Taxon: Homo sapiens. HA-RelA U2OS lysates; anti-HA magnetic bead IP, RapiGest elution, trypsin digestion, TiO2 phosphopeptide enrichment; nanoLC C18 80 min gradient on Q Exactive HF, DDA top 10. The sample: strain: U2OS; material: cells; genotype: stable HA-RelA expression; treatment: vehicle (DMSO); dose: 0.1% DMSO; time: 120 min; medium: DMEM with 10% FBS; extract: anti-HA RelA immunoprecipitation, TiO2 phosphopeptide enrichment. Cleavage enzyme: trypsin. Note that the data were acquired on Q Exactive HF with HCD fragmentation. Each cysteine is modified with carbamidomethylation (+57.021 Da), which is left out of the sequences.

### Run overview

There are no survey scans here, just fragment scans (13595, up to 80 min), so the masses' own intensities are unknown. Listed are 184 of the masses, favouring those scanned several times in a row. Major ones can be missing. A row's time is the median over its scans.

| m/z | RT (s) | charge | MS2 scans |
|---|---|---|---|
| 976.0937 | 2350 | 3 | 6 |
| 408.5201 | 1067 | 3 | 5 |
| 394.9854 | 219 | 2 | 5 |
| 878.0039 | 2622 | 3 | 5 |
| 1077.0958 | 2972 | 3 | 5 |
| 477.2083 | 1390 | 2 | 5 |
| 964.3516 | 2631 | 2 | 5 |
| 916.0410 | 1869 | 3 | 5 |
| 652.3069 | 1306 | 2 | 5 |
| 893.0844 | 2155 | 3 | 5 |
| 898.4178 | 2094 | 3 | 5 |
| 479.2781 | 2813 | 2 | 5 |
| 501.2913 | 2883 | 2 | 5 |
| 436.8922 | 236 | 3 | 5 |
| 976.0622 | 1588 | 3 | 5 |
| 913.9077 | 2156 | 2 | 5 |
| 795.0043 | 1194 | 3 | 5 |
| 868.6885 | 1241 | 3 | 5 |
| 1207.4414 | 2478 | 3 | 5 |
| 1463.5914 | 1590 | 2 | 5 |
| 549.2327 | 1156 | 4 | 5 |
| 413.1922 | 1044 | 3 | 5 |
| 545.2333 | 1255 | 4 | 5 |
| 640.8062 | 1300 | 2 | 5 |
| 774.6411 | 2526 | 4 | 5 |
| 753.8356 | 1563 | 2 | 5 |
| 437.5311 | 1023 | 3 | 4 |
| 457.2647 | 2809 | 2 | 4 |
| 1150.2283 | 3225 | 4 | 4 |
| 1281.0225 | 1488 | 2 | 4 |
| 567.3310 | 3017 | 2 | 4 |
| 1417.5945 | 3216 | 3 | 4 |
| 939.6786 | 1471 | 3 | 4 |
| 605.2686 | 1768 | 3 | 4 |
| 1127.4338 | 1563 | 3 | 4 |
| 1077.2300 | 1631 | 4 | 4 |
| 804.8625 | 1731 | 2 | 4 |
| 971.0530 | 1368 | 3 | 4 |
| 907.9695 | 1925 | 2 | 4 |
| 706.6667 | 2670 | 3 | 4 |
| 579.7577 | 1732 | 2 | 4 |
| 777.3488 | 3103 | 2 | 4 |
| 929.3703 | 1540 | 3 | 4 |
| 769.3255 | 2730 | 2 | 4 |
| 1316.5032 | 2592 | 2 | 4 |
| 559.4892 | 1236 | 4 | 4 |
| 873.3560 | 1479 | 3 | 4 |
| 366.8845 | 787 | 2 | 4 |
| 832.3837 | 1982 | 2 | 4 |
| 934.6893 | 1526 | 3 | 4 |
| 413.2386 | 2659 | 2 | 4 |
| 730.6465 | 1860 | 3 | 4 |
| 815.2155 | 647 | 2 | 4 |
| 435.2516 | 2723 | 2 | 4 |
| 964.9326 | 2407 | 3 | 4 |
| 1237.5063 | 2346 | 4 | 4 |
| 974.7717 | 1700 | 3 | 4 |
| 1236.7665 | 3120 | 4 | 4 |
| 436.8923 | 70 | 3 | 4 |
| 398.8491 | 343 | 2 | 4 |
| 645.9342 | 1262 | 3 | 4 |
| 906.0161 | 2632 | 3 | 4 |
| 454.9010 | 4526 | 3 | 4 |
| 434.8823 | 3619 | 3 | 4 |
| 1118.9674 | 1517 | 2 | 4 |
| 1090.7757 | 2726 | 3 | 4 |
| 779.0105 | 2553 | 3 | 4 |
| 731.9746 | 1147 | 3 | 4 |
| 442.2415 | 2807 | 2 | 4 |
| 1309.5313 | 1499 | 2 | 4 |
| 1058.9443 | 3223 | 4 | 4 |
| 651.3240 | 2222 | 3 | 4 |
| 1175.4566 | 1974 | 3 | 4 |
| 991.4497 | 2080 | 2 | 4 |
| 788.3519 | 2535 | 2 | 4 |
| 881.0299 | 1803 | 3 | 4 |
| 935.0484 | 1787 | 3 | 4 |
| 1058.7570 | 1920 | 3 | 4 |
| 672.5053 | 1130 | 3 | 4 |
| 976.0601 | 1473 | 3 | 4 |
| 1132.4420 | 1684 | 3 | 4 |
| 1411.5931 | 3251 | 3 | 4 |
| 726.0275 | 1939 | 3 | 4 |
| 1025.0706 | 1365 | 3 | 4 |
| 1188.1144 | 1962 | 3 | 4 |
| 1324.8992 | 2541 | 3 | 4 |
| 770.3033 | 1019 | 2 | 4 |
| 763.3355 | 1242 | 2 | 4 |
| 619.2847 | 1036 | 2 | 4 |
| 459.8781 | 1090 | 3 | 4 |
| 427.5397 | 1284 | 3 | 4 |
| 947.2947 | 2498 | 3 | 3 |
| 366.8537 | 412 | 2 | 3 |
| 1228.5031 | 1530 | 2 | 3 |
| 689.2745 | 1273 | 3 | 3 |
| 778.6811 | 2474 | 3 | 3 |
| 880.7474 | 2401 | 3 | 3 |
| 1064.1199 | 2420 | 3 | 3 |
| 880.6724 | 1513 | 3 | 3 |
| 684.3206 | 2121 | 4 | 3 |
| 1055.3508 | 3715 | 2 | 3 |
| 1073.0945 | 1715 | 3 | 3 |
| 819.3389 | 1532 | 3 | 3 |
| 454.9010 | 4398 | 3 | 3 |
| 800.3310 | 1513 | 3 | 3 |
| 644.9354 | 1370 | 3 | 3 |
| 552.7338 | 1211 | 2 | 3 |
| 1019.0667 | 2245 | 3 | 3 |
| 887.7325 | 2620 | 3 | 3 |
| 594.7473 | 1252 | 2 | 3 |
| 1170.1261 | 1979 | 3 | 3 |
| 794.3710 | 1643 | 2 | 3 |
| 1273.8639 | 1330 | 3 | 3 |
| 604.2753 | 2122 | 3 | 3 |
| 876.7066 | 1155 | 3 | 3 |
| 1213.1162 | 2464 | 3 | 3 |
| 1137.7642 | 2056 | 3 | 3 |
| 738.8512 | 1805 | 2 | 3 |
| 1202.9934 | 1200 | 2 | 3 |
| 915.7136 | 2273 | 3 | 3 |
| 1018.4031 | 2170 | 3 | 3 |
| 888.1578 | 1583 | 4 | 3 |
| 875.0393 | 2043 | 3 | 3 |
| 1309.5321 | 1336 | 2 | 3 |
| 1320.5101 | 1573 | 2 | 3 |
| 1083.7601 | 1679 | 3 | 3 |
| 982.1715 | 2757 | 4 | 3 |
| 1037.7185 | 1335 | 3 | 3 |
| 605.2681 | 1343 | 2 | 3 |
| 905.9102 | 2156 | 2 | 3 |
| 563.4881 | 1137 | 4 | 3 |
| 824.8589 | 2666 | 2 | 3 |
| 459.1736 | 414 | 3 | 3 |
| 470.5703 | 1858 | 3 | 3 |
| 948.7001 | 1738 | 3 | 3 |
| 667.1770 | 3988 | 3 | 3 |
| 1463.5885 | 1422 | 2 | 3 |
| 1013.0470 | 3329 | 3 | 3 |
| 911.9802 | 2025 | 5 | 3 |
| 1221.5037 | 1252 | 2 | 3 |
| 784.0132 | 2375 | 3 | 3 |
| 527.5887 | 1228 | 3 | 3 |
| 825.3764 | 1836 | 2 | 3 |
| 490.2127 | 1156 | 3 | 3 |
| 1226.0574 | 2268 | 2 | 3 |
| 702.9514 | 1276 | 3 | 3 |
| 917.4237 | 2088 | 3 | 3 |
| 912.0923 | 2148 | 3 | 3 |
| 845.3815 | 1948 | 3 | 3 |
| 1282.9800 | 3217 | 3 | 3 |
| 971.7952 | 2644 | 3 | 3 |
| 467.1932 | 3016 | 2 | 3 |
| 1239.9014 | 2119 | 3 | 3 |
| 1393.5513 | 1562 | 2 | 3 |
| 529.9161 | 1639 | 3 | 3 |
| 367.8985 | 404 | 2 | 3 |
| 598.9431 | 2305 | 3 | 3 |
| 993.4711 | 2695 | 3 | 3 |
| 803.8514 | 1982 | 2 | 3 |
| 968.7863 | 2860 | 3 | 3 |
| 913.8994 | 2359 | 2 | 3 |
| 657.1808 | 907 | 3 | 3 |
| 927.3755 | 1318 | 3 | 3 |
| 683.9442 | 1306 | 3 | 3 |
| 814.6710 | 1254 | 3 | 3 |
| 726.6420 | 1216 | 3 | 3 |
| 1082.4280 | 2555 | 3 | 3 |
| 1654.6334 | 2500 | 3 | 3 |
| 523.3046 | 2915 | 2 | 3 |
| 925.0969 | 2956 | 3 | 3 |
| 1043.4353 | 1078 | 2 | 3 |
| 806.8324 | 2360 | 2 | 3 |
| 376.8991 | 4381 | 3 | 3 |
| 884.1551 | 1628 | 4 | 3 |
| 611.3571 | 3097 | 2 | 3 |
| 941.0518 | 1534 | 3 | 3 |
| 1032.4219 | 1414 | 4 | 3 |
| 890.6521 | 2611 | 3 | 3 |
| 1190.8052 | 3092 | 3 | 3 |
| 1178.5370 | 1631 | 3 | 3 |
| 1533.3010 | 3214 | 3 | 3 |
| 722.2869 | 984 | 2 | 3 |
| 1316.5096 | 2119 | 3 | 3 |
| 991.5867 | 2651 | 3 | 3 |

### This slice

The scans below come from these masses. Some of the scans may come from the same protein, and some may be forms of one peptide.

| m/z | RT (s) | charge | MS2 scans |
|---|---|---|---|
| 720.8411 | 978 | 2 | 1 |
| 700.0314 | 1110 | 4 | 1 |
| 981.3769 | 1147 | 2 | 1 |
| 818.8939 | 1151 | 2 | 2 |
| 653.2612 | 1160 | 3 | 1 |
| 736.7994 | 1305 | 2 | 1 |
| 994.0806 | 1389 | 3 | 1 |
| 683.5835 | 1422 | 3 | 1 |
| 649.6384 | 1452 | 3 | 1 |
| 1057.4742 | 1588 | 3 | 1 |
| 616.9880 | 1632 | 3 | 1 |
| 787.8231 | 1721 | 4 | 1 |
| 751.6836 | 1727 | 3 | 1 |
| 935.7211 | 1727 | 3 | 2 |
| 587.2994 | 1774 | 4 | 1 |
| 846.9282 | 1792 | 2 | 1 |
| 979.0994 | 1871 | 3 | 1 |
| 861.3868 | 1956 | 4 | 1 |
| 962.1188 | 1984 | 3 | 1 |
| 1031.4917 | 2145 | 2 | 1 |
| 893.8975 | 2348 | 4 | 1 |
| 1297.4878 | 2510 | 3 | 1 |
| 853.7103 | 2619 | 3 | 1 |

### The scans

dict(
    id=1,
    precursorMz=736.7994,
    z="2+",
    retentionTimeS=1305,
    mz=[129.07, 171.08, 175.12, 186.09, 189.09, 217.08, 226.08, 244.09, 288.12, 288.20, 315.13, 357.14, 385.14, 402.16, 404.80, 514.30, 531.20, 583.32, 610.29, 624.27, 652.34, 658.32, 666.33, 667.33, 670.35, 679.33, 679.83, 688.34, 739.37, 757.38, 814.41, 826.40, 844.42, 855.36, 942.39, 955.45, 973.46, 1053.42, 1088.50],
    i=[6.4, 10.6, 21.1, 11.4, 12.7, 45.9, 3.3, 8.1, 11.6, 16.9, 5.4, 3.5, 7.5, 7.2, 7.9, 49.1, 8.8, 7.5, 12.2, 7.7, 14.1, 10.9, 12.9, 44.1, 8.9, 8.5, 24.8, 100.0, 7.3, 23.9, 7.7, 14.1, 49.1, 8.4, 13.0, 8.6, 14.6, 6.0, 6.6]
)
Identified fragments:
- 175.12: y1
- 288.20: y2
- 514.30: y4
- 855.36: y7
- 942.39: y8
- 217.08: b2
- 288.12: b3
- 402.16: b4
- 531.20: b5
- 583.32: y5-98
- 670.35: y6-98
- 757.38: y7-98
- 844.42: y8-98
- 973.46: y9-98
- 1053.42: y9-18
- 385.14: b4-17
- 189.09: a2
- 186.09: int. AN
- 226.08: int. NE-18
- 244.09: int. NE
- 315.13: int. ANE
Peptide call: TDANESSSS(+79.97)PEIR
Estimated confidence: fairly confident, 95%
Also possible: nothing close

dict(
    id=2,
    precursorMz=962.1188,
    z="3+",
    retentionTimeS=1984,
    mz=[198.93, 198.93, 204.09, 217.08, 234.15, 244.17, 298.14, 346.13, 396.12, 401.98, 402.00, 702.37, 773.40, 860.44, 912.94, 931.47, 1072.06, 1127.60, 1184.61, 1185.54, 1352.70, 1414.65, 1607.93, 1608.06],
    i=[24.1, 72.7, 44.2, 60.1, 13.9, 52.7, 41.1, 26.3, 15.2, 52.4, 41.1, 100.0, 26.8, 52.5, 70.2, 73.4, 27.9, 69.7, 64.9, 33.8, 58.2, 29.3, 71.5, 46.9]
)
Identified fragments:
- 234.15: y2
- 702.37: y6
- 773.40: y7
- 860.44: y8
- 931.47: y9
- 1127.60: y11
- 1184.61: y12
- 1352.70: y14
- 217.08: b2
- 346.13: b3
- 298.14: int. APE
Peptide call: SEEETS(+79.97)PLVTHQNPAGPVASAPELESK
Estimated confidence: leaning, 75%
Also possible: SEEET(+79.97)SPLVTHQNPAGPVASAPELESK - doubtful, 10%; SEEETSPLVT(+79.97)HQNPAGPVASAPELESK - doubtful, 5%
The fragments leave the site open.

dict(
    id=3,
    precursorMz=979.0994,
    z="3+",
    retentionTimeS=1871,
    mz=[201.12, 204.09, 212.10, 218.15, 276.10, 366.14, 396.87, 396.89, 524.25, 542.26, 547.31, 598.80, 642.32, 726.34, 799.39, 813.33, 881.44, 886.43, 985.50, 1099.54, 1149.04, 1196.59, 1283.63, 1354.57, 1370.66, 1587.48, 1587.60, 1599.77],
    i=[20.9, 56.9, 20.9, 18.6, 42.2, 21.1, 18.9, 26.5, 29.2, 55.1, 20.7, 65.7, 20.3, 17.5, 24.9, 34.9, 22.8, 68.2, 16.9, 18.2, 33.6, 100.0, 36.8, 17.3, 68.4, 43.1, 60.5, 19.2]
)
Identified fragments:
- 218.15: y2
- 547.31: y5
- 799.39: y7
- 886.43: y8
- 985.50: y9
- 1099.54: y10
- 1196.59: y11
- 598.80: y11(2+)
- 1283.63: y12
- 642.32: y12(2+)
- 1370.66: y13
- 542.26: b6
- 726.34: b8
- 201.12: y2-17
- 524.25: b6-18
- 1354.57: b14-98
- 212.10: int. PN
Peptide call: TPTGNAPSS(+79.97)ESDIDISSPNVSHDESIAK
Estimated confidence: doubtful, 35%
Also possible: TPTGNAPSSES(+79.97)DIDISSPNVSHDESIAK - doubtful, 30%; TPTGNAPS(+79.97)SESDIDISSPNVSHDESIAK - doubtful, 20%
The fragments leave the site open.

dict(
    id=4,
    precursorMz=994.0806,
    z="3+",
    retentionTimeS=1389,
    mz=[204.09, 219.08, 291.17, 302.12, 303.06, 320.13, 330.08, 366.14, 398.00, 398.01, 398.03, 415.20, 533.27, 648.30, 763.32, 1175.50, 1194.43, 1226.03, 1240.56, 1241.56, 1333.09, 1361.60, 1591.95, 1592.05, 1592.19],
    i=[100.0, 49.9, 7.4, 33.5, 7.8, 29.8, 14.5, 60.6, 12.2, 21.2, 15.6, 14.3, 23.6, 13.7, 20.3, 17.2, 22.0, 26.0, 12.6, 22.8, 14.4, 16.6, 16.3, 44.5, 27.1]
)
Identified fragments:
- 291.17: y3
- 533.27: y5
- 648.30: y6
- 763.32: y7
- 219.08: b2
- 320.13: b3
- 1194.43: y11-98
- 302.12: b3-18
- 415.20: b4-18
- 1175.50: b22-98(2+)
Peptide call: M(+15.99)ATLTSGGEKPNKDLESCS(+79.97)DDDNQGSK
Estimated confidence: tentative, 45%
Also possible: M(+15.99)ATLTSGGEKPNKDLES(+79.97)CSDDDNQGSK - tentative, 40%
The fragments leave the site open.

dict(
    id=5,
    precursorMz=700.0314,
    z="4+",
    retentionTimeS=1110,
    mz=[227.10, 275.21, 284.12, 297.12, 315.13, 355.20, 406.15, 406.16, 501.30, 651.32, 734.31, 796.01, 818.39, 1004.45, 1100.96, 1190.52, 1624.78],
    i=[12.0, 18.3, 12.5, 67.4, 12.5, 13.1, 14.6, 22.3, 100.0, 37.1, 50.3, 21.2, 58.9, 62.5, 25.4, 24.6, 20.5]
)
Identified fragments:
- 275.21: y2
- 501.30: y4
- 818.39: y7
- 1004.45: y9
- 1190.52: y11
- 315.13: b3
- 1100.96: y21-98(2+)
- 297.12: b3-18
- 227.10: int. PE
- 284.12: int. PAD
- 355.20: int. PEK
Peptide call: EGQPSPADEKGNDS(+79.97)DGEGESDDPEKK
Estimated confidence: leaning, 65%
Also possible: EGQPS(+79.97)PADEKGNDSDGEGESDDPEKK - doubtful, 25%
The fragments leave the site open.

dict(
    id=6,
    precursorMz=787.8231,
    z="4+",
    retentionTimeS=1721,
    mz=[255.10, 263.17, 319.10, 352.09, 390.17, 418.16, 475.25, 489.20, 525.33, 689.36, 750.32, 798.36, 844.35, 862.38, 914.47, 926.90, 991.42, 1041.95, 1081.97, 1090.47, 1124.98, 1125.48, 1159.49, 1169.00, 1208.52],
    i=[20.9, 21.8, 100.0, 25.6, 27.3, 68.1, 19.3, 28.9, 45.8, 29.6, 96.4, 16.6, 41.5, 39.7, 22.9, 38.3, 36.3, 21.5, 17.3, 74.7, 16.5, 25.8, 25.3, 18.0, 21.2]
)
Identified fragments:
- 525.33: y4
- 263.17: y4(2+)
- 475.25: y8(2+)
- 862.38: y14(2+)
- 926.90: y15(2+)
- 991.42: y16(2+)
- 1041.95: y17(2+)
- 1090.47: y18(2+)
- 844.35: y21(3+)
- 319.10: b2
- 418.16: b3
- 489.20: b4
- 1081.97: y18-17(2+)
- 1124.98: y19-98(2+)
- 255.10: b2-64
- 390.17: a3
- 352.09: int. PSS(+79.97)
- 1125.48: y19-98(2+) iso1
Peptide call: (+42.01)-M(+15.99)EVAEPSS(+79.97)PTEEEEEEEEHSAEPRPR
Estimated confidence: fairly confident, 85%
Also possible: nothing close

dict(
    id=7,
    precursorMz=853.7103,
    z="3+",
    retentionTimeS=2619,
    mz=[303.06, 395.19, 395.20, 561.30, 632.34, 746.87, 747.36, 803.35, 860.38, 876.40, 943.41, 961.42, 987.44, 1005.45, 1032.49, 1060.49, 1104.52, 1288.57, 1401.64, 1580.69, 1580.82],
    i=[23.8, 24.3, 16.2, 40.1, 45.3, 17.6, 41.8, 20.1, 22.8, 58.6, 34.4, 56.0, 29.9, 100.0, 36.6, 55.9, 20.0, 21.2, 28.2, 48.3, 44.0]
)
Identified fragments:
- 561.30: y5
- 632.34: y6
- 747.36: y7
- 876.40: y8
- 1005.45: y9
- 1104.52: y10
- 803.35: b7
- 860.38: b8
- 961.42: b9
- 1060.49: b10
- 987.44: y9-18
- 1288.57: y12-98
- 1401.64: y13-98
- 1580.69: y14-18
- 943.41: b9-18
- 1032.49: a10
Peptide call: ERVDDSTGTVIS(+79.97)DVEEDAGELSR
Estimated confidence: confident, 99%
Also possible: nothing close

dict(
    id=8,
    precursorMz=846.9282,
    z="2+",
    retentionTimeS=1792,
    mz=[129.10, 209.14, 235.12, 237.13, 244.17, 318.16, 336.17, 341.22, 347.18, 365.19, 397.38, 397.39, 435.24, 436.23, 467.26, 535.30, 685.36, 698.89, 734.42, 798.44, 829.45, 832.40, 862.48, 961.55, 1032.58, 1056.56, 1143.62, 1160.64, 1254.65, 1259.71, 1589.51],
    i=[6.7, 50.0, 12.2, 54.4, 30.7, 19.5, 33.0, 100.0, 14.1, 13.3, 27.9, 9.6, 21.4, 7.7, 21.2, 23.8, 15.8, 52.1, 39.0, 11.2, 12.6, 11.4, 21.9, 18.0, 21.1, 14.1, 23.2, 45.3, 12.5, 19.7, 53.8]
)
Identified fragments:
- 244.17: y2
- 341.22: y3
- 832.40: y8
- 336.17: b3
- 435.24: b4
- 129.10: y1-18
- 467.26: y5-98
- 734.42: y8-98
- 862.48: y9-98
- 961.55: y10-98
- 1032.58: y11-98
- 1160.64: y12-98
- 1259.71: y13-98
- 698.89: y14-98(2+)
- 318.16: b3-18
- 1254.65: b13-98
- 209.14: int. HV-28
- 235.12: int. PH
- 237.13: int. HV
- 365.19: int. HVQ
- 436.23: int. HVQA
Peptide call: TPHVQAVQGPLGS(+79.97)PPK
Estimated confidence: confident, 99%
Also possible: nothing close

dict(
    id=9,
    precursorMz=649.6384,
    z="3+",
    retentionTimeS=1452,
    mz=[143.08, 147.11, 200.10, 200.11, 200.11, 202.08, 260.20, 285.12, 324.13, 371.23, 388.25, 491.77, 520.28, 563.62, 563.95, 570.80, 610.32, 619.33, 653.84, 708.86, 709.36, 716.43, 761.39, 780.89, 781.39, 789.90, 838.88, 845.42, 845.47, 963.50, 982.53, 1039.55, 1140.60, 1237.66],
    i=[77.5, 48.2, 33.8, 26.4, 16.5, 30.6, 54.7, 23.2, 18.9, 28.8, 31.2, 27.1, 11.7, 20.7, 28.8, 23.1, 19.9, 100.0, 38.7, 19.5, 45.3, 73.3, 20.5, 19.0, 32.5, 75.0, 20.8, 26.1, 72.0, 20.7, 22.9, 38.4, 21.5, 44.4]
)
Identified fragments:
- 147.11: y1
- 260.20: y2
- 388.25: y3
- 716.43: y7
- 845.47: y8
- 982.53: y9
- 491.77: y9(2+)
- 1039.55: y10
- 520.28: y10(2+)
- 1140.60: y11
- 570.80: y11(2+)
- 1237.66: y12
- 619.33: y12(2+)
- 838.88: y16(2+)
- 143.08: b2
- 371.23: y3-17
- 610.32: y12-18(2+)
- 653.84: y13-98(2+)
- 761.39: y15-98(2+)
- 789.90: y16-98(2+)
- 200.10: int. AQ
- 324.13: int. GHE
Peptide call: AAQGSQS(+79.97)PTGHEGGTIQLK
Estimated confidence: confident, 98%
Also possible: nothing close

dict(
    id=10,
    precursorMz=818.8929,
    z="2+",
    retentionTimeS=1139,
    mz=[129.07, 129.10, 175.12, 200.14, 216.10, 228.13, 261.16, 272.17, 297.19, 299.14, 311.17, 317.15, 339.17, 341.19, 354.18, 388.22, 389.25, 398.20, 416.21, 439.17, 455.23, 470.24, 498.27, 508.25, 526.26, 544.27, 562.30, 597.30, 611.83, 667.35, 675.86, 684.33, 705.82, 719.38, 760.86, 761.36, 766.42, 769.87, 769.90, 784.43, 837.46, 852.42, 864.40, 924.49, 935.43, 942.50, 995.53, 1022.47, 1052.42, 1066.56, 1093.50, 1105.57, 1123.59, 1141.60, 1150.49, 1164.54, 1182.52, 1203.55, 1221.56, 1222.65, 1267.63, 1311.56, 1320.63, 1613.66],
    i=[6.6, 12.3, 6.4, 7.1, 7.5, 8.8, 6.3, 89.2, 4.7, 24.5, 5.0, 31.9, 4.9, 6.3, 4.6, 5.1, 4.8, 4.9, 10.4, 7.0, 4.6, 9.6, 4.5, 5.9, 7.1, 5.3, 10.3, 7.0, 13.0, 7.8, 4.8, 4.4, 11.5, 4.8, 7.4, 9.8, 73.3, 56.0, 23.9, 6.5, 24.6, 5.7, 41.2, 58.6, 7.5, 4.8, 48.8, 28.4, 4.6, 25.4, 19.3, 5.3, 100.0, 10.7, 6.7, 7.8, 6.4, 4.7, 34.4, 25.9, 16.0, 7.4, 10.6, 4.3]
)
Identified fragments:
- 175.12: y1
- 272.17: y2
- 439.17: y3
- 864.40: y7
- 935.43: y8
- 1022.47: y9
- 1093.50: y10
- 1164.54: y11
- 1221.56: y12
- 1320.63: y13
- 317.15: b3
- 416.21: b4
- 544.27: b6
- 341.19: y3-98
- 470.24: y4-98
- 766.42: y7-98
- 837.46: y8-98
- 924.49: y9-98
- 995.53: y10-98
- 498.27: y10-98(2+)
- 1066.56: y11-98
- 1123.59: y12-98
- 1203.55: y12-18
- 562.30: y12-98(2+)
- 1222.65: y13-98
- 611.83: y13-98(2+)
- 675.86: y14-98(2+)
- 719.38: y15-98(2+)
- 299.14: b3-18
- 398.20: b4-18
- 455.23: b5-18
- 526.26: b6-18
- 597.30: b7-18
- 684.33: b8-18
- 852.42: b10-18
- 1267.63: b14-98
- 388.22: a4
- 769.90: p-98(2+)
- 129.07: int. GA
- 200.14: int. AK
- 216.10: int. SQ
- 228.13: int. QV
- 297.19: int. PAK
Peptide call: TSQVGAASAPAKES(+79.97)PR
Estimated confidence: confident, 99%
Also possible: nothing close

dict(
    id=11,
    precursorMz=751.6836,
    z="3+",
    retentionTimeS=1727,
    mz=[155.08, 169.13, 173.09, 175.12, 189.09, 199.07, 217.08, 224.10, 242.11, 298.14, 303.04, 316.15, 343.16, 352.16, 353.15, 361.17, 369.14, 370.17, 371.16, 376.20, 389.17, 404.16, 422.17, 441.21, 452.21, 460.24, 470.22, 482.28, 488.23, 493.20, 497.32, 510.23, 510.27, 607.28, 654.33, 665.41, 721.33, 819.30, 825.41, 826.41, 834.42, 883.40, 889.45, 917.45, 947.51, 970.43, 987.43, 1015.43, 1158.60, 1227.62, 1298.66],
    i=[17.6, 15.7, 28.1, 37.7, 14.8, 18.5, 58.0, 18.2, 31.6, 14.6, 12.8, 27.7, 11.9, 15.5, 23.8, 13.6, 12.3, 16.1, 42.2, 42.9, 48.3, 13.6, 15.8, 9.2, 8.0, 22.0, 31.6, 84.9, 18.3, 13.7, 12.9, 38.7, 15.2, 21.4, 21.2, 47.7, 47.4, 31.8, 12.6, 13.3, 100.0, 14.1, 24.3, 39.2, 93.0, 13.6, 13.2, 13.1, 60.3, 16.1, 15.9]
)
Identified fragments:
- 175.12: y1
- 482.28: y4
- 654.33: y6
- 376.20: y7(2+)
- 947.51: y9
- 1158.60: y11
- 883.40: y17(2+)
- 173.09: b2
- 389.17: b4
- 488.23: b5
- 1227.62: y12-98
- 1298.66: y13-98
- 834.42: y17-98(2+)
- 155.08: b2-18
- 242.11: b3-18
- 371.16: b4-18
- 470.22: b5-18
- 361.17: a4
- 460.24: a5
- 189.09: int. TS
- 199.07: int. SE-18
- 217.08: int. SE
- 298.14: int. SEV-18
- 316.15: int. SEV
- 343.16: int. GDGL
- 370.17: int. PGSQ
- 441.21: int. PGSQA
Peptide call: ATSEVPGSQAS(+79.97)PNPVPGDGLHR
Estimated confidence: confident, 98%
Also possible: nothing close

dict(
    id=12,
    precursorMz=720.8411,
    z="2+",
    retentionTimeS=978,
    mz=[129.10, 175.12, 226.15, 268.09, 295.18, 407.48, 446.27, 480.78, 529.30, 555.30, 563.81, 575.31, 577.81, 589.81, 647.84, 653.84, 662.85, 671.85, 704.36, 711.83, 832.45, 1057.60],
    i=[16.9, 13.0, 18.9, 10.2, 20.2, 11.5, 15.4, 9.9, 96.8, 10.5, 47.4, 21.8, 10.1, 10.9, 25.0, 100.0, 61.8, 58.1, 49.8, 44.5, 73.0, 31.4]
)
Identified fragments:
- 175.12: y1
- 446.27: y4
- 575.31: y5
- 704.36: y6
- 832.45: y7
- 480.78: y8(2+)
- 1057.60: y9
- 529.30: y9(2+)
- 563.81: y10-98(2+)
- 671.85: p-98(2+)
- 711.83: p-18(2+)
- 226.15: int. PK
Peptide call: ESS(+79.97)PKKEETVAR
Estimated confidence: confident, 98%
Also possible: nothing close

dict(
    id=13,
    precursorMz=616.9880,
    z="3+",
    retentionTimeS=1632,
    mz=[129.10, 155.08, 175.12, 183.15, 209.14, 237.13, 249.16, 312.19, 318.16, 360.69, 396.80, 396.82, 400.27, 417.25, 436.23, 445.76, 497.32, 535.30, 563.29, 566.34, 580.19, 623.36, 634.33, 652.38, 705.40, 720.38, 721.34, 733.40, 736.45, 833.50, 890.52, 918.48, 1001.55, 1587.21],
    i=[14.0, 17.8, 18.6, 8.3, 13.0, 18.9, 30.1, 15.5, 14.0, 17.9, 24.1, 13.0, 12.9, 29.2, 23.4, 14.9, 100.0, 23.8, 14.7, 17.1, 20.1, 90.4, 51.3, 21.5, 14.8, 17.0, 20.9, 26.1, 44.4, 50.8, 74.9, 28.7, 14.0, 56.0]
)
Identified fragments:
- 175.12: y1
- 400.27: y3
- 497.32: y4
- 249.16: y4(2+)
- 721.34: y6
- 563.29: b5
- 634.33: b6
- 733.40: b7
- 918.48: b9
- 566.34: y5-98
- 623.36: y6-98
- 312.19: y6-98(2+)
- 736.45: y7-98
- 833.50: y8-98
- 417.25: y8-98(2+)
- 890.52: y9-98
- 445.76: y9-98(2+)
- 318.16: b3-18
- 535.30: a5
- 705.40: a7
- 155.08: int. GP
- 209.14: int. HV-28
- 237.13: int. HV
- 436.23: int. HVQA
Peptide call: TPHVQAVQGPLGS(+79.97)PPKR
Estimated confidence: confident, 99%
Also possible: nothing close

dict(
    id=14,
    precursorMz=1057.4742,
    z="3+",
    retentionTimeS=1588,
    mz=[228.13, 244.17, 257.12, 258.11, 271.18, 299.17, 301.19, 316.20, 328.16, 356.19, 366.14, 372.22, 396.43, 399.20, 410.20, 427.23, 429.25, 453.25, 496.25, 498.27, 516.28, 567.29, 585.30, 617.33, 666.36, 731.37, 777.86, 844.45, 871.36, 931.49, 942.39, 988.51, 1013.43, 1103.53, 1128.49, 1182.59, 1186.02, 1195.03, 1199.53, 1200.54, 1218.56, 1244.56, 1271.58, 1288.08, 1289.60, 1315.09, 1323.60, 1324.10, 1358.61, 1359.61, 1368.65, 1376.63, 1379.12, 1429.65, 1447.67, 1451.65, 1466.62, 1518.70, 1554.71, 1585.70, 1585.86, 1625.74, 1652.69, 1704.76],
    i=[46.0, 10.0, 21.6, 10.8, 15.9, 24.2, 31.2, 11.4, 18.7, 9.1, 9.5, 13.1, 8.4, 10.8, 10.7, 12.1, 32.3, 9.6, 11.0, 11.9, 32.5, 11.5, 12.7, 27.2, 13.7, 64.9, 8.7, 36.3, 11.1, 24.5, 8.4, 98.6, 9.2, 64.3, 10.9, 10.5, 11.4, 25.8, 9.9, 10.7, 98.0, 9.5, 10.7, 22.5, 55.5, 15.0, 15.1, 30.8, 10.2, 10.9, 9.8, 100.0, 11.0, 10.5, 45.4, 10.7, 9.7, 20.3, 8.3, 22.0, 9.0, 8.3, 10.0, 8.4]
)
Identified fragments:
- 244.17: y2
- 301.19: y3
- 372.22: y4
- 429.25: y5
- 516.28: y6
- 617.33: y7
- 731.37: y8
- 844.45: y9
- 931.49: y10
- 988.51: y11
- 1103.53: y12
- 1218.56: y13
- 1289.60: y14
- 1376.63: y15
- 1447.67: y16
- 1518.70: y17
- 1704.76: y19
- 228.13: b3
- 299.17: b4
- 427.23: b5
- 498.27: b6
- 585.30: b7
- 1466.62: b15
- 1652.69: b17
- 1271.58: y14-18
- 1358.61: y15-18
- 1359.61: y15-17
- 1429.65: y16-18
- 1195.03: y26-98(2+)
- 1244.56: y27-98(2+)
- 1288.08: y28-98(2+)
- 1323.60: y29-98(2+)
- 1451.65: y32-98(2+)
- 410.20: b5-17
- 567.29: b7-18
- 666.36: b8-18
- 1182.59: b13-98
- 1368.65: b15-98
- 1554.71: b17-98
- 777.86: b17-98(2+)
- 1625.74: b18-98
- 271.18: a4
- 1585.70: p(2+)
- 257.12: int. GAQ
- 258.11: int. GEA
- 328.16: int. GAQA
- 356.19: int. VGAQ
- 1324.10: y29-98(2+) iso1
Peptide call: AVGAQASVGSRS(+79.97)EGEGEAASADDGSLNTSGAGPK
Estimated confidence: tentative, 50%
Also possible: AVGAQASVGS(+79.97)RSEGEGEAASADDGSLNTSGAGPK - tentative, 50%
The fragments leave the site open.

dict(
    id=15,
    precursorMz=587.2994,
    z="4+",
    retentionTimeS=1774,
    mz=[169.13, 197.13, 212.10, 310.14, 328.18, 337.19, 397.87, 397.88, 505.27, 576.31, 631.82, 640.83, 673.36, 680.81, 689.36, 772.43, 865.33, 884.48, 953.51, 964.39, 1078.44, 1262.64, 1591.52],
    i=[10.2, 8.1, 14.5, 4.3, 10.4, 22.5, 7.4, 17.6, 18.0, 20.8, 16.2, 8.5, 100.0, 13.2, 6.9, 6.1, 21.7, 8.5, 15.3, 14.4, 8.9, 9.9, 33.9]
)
Identified fragments:
- 505.27: y4
- 576.31: y5
- 673.36: y6
- 337.19: y6(2+)
- 772.43: y7
- 884.48: b7
- 328.18: y6-18(2+)
- 953.51: b8-98
- 640.83: b11-98(2+)
- 680.81: b11-18(2+)
- 689.36: b12-98(2+)
- 169.13: int. PV-28
- 197.13: int. PV
Peptide call: RKELEEVS(+79.97)PETPVVPATTQR
Estimated confidence: leaning, 65%
Also possible: RKELEEVSPET(+79.97)PVVPATTQR - doubtful, 20%
The fragments leave the site open.

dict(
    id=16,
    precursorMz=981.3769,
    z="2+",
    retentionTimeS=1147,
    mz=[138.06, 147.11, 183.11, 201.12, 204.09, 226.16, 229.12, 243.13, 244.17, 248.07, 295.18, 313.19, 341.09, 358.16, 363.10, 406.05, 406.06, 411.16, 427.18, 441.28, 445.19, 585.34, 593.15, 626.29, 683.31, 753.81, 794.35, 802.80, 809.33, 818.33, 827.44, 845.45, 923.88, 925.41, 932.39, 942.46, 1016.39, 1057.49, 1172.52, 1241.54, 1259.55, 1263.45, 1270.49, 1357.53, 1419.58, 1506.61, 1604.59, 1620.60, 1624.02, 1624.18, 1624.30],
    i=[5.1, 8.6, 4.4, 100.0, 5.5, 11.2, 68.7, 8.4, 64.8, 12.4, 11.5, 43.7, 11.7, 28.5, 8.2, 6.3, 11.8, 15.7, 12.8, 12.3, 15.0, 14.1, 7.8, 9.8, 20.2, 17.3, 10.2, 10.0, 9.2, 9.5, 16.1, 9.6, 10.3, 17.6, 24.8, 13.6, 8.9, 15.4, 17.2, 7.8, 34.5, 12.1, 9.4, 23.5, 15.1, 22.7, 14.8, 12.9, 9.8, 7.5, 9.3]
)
Identified fragments:
- 147.11: y1
- 244.17: y2
- 411.16: y3
- 626.29: y5
- 683.31: y6
- 925.41: y8
- 1270.49: y11
- 1357.53: y12
- 1604.59: y14
- 802.80: y14(2+)
- 229.12: b2
- 358.16: b3
- 445.19: b4
- 226.16: y2-18
- 313.19: y3-98
- 441.28: y4-98
- 585.34: y6-98
- 794.35: y7-17
- 827.44: y8-98
- 942.46: y9-98
- 1057.49: y10-98
- 1172.52: y11-98
- 1259.55: y12-98
- 1419.58: y13-98
- 1506.61: y14-98
- 753.81: y14-98(2+)
- 818.33: y15-98(2+)
- 427.18: b4-18
- 1620.60: b15-98
- 201.12: a2
- 932.39: p-98(2+)
- 243.13: int. LE
- 248.07: int. SC
- 363.10: int. CSD
Peptide call: DLESCSDDDNQGSKS(+79.97)PK
Estimated confidence: confident, 99%
Also possible: nothing close

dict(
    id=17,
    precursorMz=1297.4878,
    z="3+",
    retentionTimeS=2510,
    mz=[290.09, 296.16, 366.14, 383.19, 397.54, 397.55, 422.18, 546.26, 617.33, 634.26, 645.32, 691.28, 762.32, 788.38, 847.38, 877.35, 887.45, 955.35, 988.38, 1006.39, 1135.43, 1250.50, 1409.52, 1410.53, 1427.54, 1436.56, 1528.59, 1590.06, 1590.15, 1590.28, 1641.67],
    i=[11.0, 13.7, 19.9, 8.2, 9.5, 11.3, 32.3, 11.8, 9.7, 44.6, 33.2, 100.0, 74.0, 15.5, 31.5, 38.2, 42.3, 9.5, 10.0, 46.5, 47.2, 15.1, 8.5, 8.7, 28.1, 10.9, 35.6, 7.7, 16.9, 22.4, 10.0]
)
Identified fragments:
- 422.18: y3
- 634.26: y5
- 691.28: y6
- 762.32: y7
- 877.35: y8
- 1006.39: y9
- 1135.43: y10
- 1427.54: y12
- 1528.59: y13
- 1641.67: y14
- 788.38: b7
- 887.45: b8
- 988.38: y9-18
- 1409.52: y12-18
- 296.16: int. PPT
- 383.19: int. PPTS
- 546.26: int. PPTSY
- 645.32: int. PPTSYV
- 1410.53: y12-18 iso1
Peptide call: IEPPTSYVSDGCADGEES(+79.97)DCLTEYEEDAGPDCSR
Estimated confidence: leaning, 70%
Also possible: IEPPTSYVS(+79.97)DGCADGEESDCLTEYEEDAGPDCSR - doubtful, 20%
The fragments leave the site open.

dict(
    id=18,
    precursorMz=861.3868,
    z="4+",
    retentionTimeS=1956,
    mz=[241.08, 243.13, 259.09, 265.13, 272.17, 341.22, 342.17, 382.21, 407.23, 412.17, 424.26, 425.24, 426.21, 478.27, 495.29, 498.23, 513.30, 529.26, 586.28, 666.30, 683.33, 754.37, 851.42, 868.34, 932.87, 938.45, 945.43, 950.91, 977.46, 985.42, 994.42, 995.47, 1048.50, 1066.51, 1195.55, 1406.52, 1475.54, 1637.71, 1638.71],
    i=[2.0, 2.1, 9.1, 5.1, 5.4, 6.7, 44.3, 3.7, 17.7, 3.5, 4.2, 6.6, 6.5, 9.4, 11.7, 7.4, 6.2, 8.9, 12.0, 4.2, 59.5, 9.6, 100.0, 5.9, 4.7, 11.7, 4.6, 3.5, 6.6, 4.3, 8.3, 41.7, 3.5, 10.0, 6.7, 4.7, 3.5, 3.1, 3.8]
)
Identified fragments:
- 272.17: y2
- 529.26: y4
- 265.13: y4(2+)
- 586.28: y5
- 683.33: y6
- 342.17: y6(2+)
- 754.37: y7
- 851.42: y8
- 426.21: y8(2+)
- 938.45: y9
- 995.47: y10
- 1066.51: y11
- 1195.55: y12
- 341.22: b3
- 513.30: b5
- 666.30: y6-17
- 977.46: y10-18
- 1048.50: y11-18
- 424.26: b4-18
- 425.24: b4-17
- 495.29: b5-18
- 950.91: b18-18(2+)
- 994.42: b19-18(2+)
- 241.08: int. EE-18
- 243.13: int. LE
- 259.09: int. EE
- 412.17: int. PGPC
Peptide call: QVLTAPGS(+79.97)AGQPRSEDEDSLEEAGSPAPGPCPR
Estimated confidence: doubtful, 30%
Also possible: QVLTAPGSAGQPRSEDEDS(+79.97)LEEAGSPAPGPCPR - doubtful, 30%; QVLTAPGSAGQPRS(+79.97)EDEDSLEEAGSPAPGPCPR - doubtful, 30%
The fragments leave the site open.

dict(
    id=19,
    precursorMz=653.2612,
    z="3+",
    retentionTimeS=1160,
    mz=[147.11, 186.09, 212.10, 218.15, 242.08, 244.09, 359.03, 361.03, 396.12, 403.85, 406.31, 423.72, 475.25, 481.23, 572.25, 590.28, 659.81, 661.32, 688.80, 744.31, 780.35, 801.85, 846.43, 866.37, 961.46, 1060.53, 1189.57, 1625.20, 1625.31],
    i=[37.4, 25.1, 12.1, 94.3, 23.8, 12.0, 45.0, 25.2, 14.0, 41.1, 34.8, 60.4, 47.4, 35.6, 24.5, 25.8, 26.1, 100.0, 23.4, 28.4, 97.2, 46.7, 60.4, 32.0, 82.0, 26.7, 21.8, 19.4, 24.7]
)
Identified fragments:
- 147.11: y1
- 218.15: y2
- 475.25: y5
- 590.28: y6
- 661.32: y7
- 846.43: y9
- 423.72: y9(2+)
- 961.46: y10
- 481.23: y10(2+)
- 1060.53: y11
- 1189.57: y12
- 659.81: y13(2+)
- 186.09: b3
- 780.35: y16-98(2+)
- 866.37: y18-98(2+)
- 244.09: int. AGD
Peptide call: GAGDGS(+79.97)DEEVDGKADGAEAK
Estimated confidence: confident, 99%
Also possible: nothing close

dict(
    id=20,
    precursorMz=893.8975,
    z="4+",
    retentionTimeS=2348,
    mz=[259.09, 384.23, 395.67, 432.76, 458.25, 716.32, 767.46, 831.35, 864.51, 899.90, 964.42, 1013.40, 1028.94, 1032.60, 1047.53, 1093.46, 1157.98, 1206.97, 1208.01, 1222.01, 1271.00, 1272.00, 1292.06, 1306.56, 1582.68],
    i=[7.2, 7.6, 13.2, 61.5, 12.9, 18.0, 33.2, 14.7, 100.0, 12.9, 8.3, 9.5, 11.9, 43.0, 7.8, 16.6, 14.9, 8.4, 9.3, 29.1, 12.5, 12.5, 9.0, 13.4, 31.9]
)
Identified fragments:
- 458.25: y3
- 767.46: y6
- 384.23: y6(2+)
- 864.51: y7
- 432.76: y7(2+)
- 1032.60: y9
- 716.32: b6
- 831.35: b7
- 1013.40: b17(2+)
- 1206.97: b20(2+)
- 1271.00: b21(2+)
- 899.90: b16-98(2+)
- 964.42: b17-98(2+)
- 1028.94: b18-98(2+)
- 1093.46: b19-98(2+)
- 1157.98: b20-98(2+)
- 1222.01: b21-98(2+)
- 259.09: int. EE
Peptide call: SLREDDDES(+79.97)AGENRLEEEEEQPAPPVLPWR
Estimated confidence: fairly confident, 90%
Also possible: nothing close

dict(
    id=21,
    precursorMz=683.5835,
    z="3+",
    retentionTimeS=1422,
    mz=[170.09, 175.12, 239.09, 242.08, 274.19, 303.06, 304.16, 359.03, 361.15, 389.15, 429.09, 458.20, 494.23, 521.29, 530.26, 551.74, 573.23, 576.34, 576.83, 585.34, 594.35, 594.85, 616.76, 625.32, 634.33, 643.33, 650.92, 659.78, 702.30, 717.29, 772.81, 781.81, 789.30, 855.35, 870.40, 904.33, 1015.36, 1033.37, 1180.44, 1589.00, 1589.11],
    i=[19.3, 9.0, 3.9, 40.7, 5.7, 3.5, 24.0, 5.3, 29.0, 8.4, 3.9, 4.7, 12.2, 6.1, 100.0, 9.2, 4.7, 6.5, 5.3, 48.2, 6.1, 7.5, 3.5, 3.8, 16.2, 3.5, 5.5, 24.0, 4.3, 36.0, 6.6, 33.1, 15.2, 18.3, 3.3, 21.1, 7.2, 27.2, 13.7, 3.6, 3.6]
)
Identified fragments:
- 175.12: y1
- 304.16: y2
- 530.26: y4
- 702.30: y6
- 494.23: y8(2+)
- 551.74: y9(2+)
- 659.78: y11(2+)
- 717.29: y12(2+)
- 781.81: y13(2+)
- 855.35: y14(2+)
- 772.81: y13-18(2+)
- 242.08: b3-98
- 389.15: b4-98
- 650.92: p-98(3+)
- 458.20: int. DREG
Peptide call: GS(+79.97)DFEDSEDREGDPEER
Estimated confidence: confident, 99%
Also possible: nothing close

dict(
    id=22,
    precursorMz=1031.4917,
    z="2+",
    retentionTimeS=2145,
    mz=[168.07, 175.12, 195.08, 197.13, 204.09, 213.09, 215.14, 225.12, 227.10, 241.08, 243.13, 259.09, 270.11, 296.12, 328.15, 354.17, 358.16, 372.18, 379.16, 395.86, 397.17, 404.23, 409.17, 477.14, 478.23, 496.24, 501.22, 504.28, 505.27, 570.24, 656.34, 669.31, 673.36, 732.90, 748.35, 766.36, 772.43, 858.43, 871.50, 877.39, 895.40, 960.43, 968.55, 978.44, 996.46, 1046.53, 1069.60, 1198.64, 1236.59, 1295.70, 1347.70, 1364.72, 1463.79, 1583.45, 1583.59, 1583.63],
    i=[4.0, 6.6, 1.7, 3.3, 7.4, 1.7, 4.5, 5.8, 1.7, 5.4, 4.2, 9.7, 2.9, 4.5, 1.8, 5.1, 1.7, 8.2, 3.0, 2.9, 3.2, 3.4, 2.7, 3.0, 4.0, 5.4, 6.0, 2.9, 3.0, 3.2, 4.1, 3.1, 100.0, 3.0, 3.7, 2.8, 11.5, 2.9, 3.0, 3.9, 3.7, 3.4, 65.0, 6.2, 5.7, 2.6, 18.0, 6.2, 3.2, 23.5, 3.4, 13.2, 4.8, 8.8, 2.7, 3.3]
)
Identified fragments:
- 175.12: y1
- 404.23: y3
- 505.27: y4
- 673.36: y6
- 772.43: y7
- 871.50: y8
- 968.55: y9
- 1069.60: y10
- 1198.64: y11
- 1295.70: y12
- 243.13: b2
- 372.18: b3
- 501.22: b4
- 656.34: y6-17
- 1364.72: y13-98
- 1463.79: y14-98
- 225.12: b2-18
- 354.17: b3-18
- 669.31: b6-98
- 766.36: b7-98
- 895.40: b8-98
- 996.46: b9-98
- 215.14: a2
- 197.13: int. PV
- 227.10: int. PE
- 241.08: int. EE-18
- 259.09: int. EE
- 328.15: int. PET
- 358.16: int. EEV
Peptide call: ELEEVS(+79.97)PETPVVPATTQR
Estimated confidence: confident, 99%
Also possible: nothing close

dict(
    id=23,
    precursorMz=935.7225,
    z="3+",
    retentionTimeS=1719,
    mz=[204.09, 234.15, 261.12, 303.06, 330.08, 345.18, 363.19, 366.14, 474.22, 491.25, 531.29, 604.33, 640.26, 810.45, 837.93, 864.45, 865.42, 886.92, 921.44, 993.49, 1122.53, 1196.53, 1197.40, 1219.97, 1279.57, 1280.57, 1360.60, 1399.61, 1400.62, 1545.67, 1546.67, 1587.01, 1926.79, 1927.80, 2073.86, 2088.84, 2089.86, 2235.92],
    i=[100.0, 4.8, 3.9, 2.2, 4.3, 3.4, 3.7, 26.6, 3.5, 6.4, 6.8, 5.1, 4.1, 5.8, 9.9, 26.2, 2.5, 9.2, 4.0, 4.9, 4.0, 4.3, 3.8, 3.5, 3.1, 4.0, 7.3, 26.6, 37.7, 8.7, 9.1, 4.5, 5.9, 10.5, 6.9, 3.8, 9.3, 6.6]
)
Identified fragments:
- 234.15: y2
- 363.19: y3
- 491.25: y4
- 604.33: y5
- 864.45: y7
- 993.49: y8
- 1122.53: y9
- 921.44: b8
- 345.18: y3-18
- 474.22: y4-17
Peptide call: LPQQDHTTTTDS(+79.97)EM(+15.99)EEPYLQESK picked at isotope +2
Estimated confidence: tentative, 45%
Also possible: LPQQDHTTTT(+79.97)DSEM(+15.99)EEPYLQESK picked at isotope +2 - doubtful, 20%; LPQQDHTTT(+79.97)TDSEM(+15.99)EEPYLQESK picked at isotope +2 - doubtful, 20%
The fragments leave the site open.

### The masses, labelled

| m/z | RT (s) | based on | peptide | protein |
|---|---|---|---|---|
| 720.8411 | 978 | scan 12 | ESS(+79.97)PKKEETVAR | MSL1 |
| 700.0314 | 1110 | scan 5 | EGQPSPADEKGNDS(+79.97)DGEGESDDPEKK (site uncertain) | VPS4B |
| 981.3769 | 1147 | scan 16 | DLESCSDDDNQGSKS(+79.97)PK | GPATCH4 |
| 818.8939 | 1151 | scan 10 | TSQVGAASAPAKES(+79.97)PR | TCOF1 |
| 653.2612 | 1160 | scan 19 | GAGDGS(+79.97)DEEVDGKADGAEAK | MYH9 |
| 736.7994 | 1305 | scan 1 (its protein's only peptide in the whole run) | TDANESSSS(+79.97)PEIR | L3MBTL3 (rests on one peptide) |
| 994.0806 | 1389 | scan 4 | M(+15.99)ATLTSGGEKPNKDLESCS(+79.97)DDDNQGSK (site uncertain) | GPATCH4 |
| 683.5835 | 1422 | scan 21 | GS(+79.97)DFEDSEDREGDPEER | ZNF697 |
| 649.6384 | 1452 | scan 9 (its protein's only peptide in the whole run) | AAQGSQS(+79.97)PTGHEGGTIQLK | TRO (rests on one peptide) |
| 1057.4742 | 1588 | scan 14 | AVGAQASVGSRS(+79.97)EGEGEAASADDGSLNTSGAGPK (site uncertain) | BABAM1 |
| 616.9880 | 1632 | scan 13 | TPHVQAVQGPLGS(+79.97)PPKR | PLEC |
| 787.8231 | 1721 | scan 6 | (+42.01)-M(+15.99)EVAEPSS(+79.97)PTEEEEEEEEHSAEPRPR | BABAM1 |
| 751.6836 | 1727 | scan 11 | ATSEVPGSQAS(+79.97)PNPVPGDGLHR | TOE1 |
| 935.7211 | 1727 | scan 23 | LPQQDHTTTTDS(+79.97)EM(+15.99)EEPYLQESK picked at isotope +2 (site uncertain) | PHC2 |
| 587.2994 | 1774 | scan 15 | RKELEEVS(+79.97)PETPVVPATTQR (site uncertain) | PLEC |
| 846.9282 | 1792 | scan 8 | TPHVQAVQGPLGS(+79.97)PPK | PLEC |
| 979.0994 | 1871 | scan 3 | TPTGNAPSS(+79.97)ESDIDISSPNVSHDESIAK (site uncertain) | KAT7 |
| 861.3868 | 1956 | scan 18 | QVLTAPGS(+79.97)AGQPRSEDEDSLEEAGSPAPGPCPR (site uncertain) | KLHDC4 |
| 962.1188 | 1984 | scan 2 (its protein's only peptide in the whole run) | SEEETS(+79.97)PLVTHQNPAGPVASAPELESK (site uncertain) | SLC1A4 (rests on one peptide) |
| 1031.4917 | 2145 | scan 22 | ELEEVS(+79.97)PETPVVPATTQR | PLEC |
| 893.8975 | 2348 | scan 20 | SLREDDDES(+79.97)AGENRLEEEEEQPAPPVLPWR | ZNF697 |
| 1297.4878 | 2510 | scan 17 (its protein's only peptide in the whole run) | IEPPTSYVSDGCADGEES(+79.97)DCLTEYEEDAGPDCSR (site uncertain) | PNPLA6 (rests on one peptide) |
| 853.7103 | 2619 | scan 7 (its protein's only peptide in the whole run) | ERVDDSTGTVIS(+79.97)DVEEDAGELSR | SSX2IP (rests on one peptide) |

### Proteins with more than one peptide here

- Scans 4 and 16: 2 peptides of G patch domain-containing protein 4 (GPATCH4, Q5T3I0). These scans cover residues 112-141 of its 446 residues.
- Scans 6 and 14: 2 peptides of BRISC and BRCA1-A complex member 1 (BABAM1, Q9NWV8). These scans cover residues 1-26 and 38-71 of its 329 residues.
- Scans 8, 13, 15 and 22: 4 peptides of Plectin (PLEC, Q15149). These scans cover residues 113-129 and 142-161 of its 4684 residues.
- Scans 20 and 21: 2 peptides of Zinc finger protein 697 (ZNF697, Q5TEC3). These scans cover residues 21-37 and 115-144 of its 545 residues.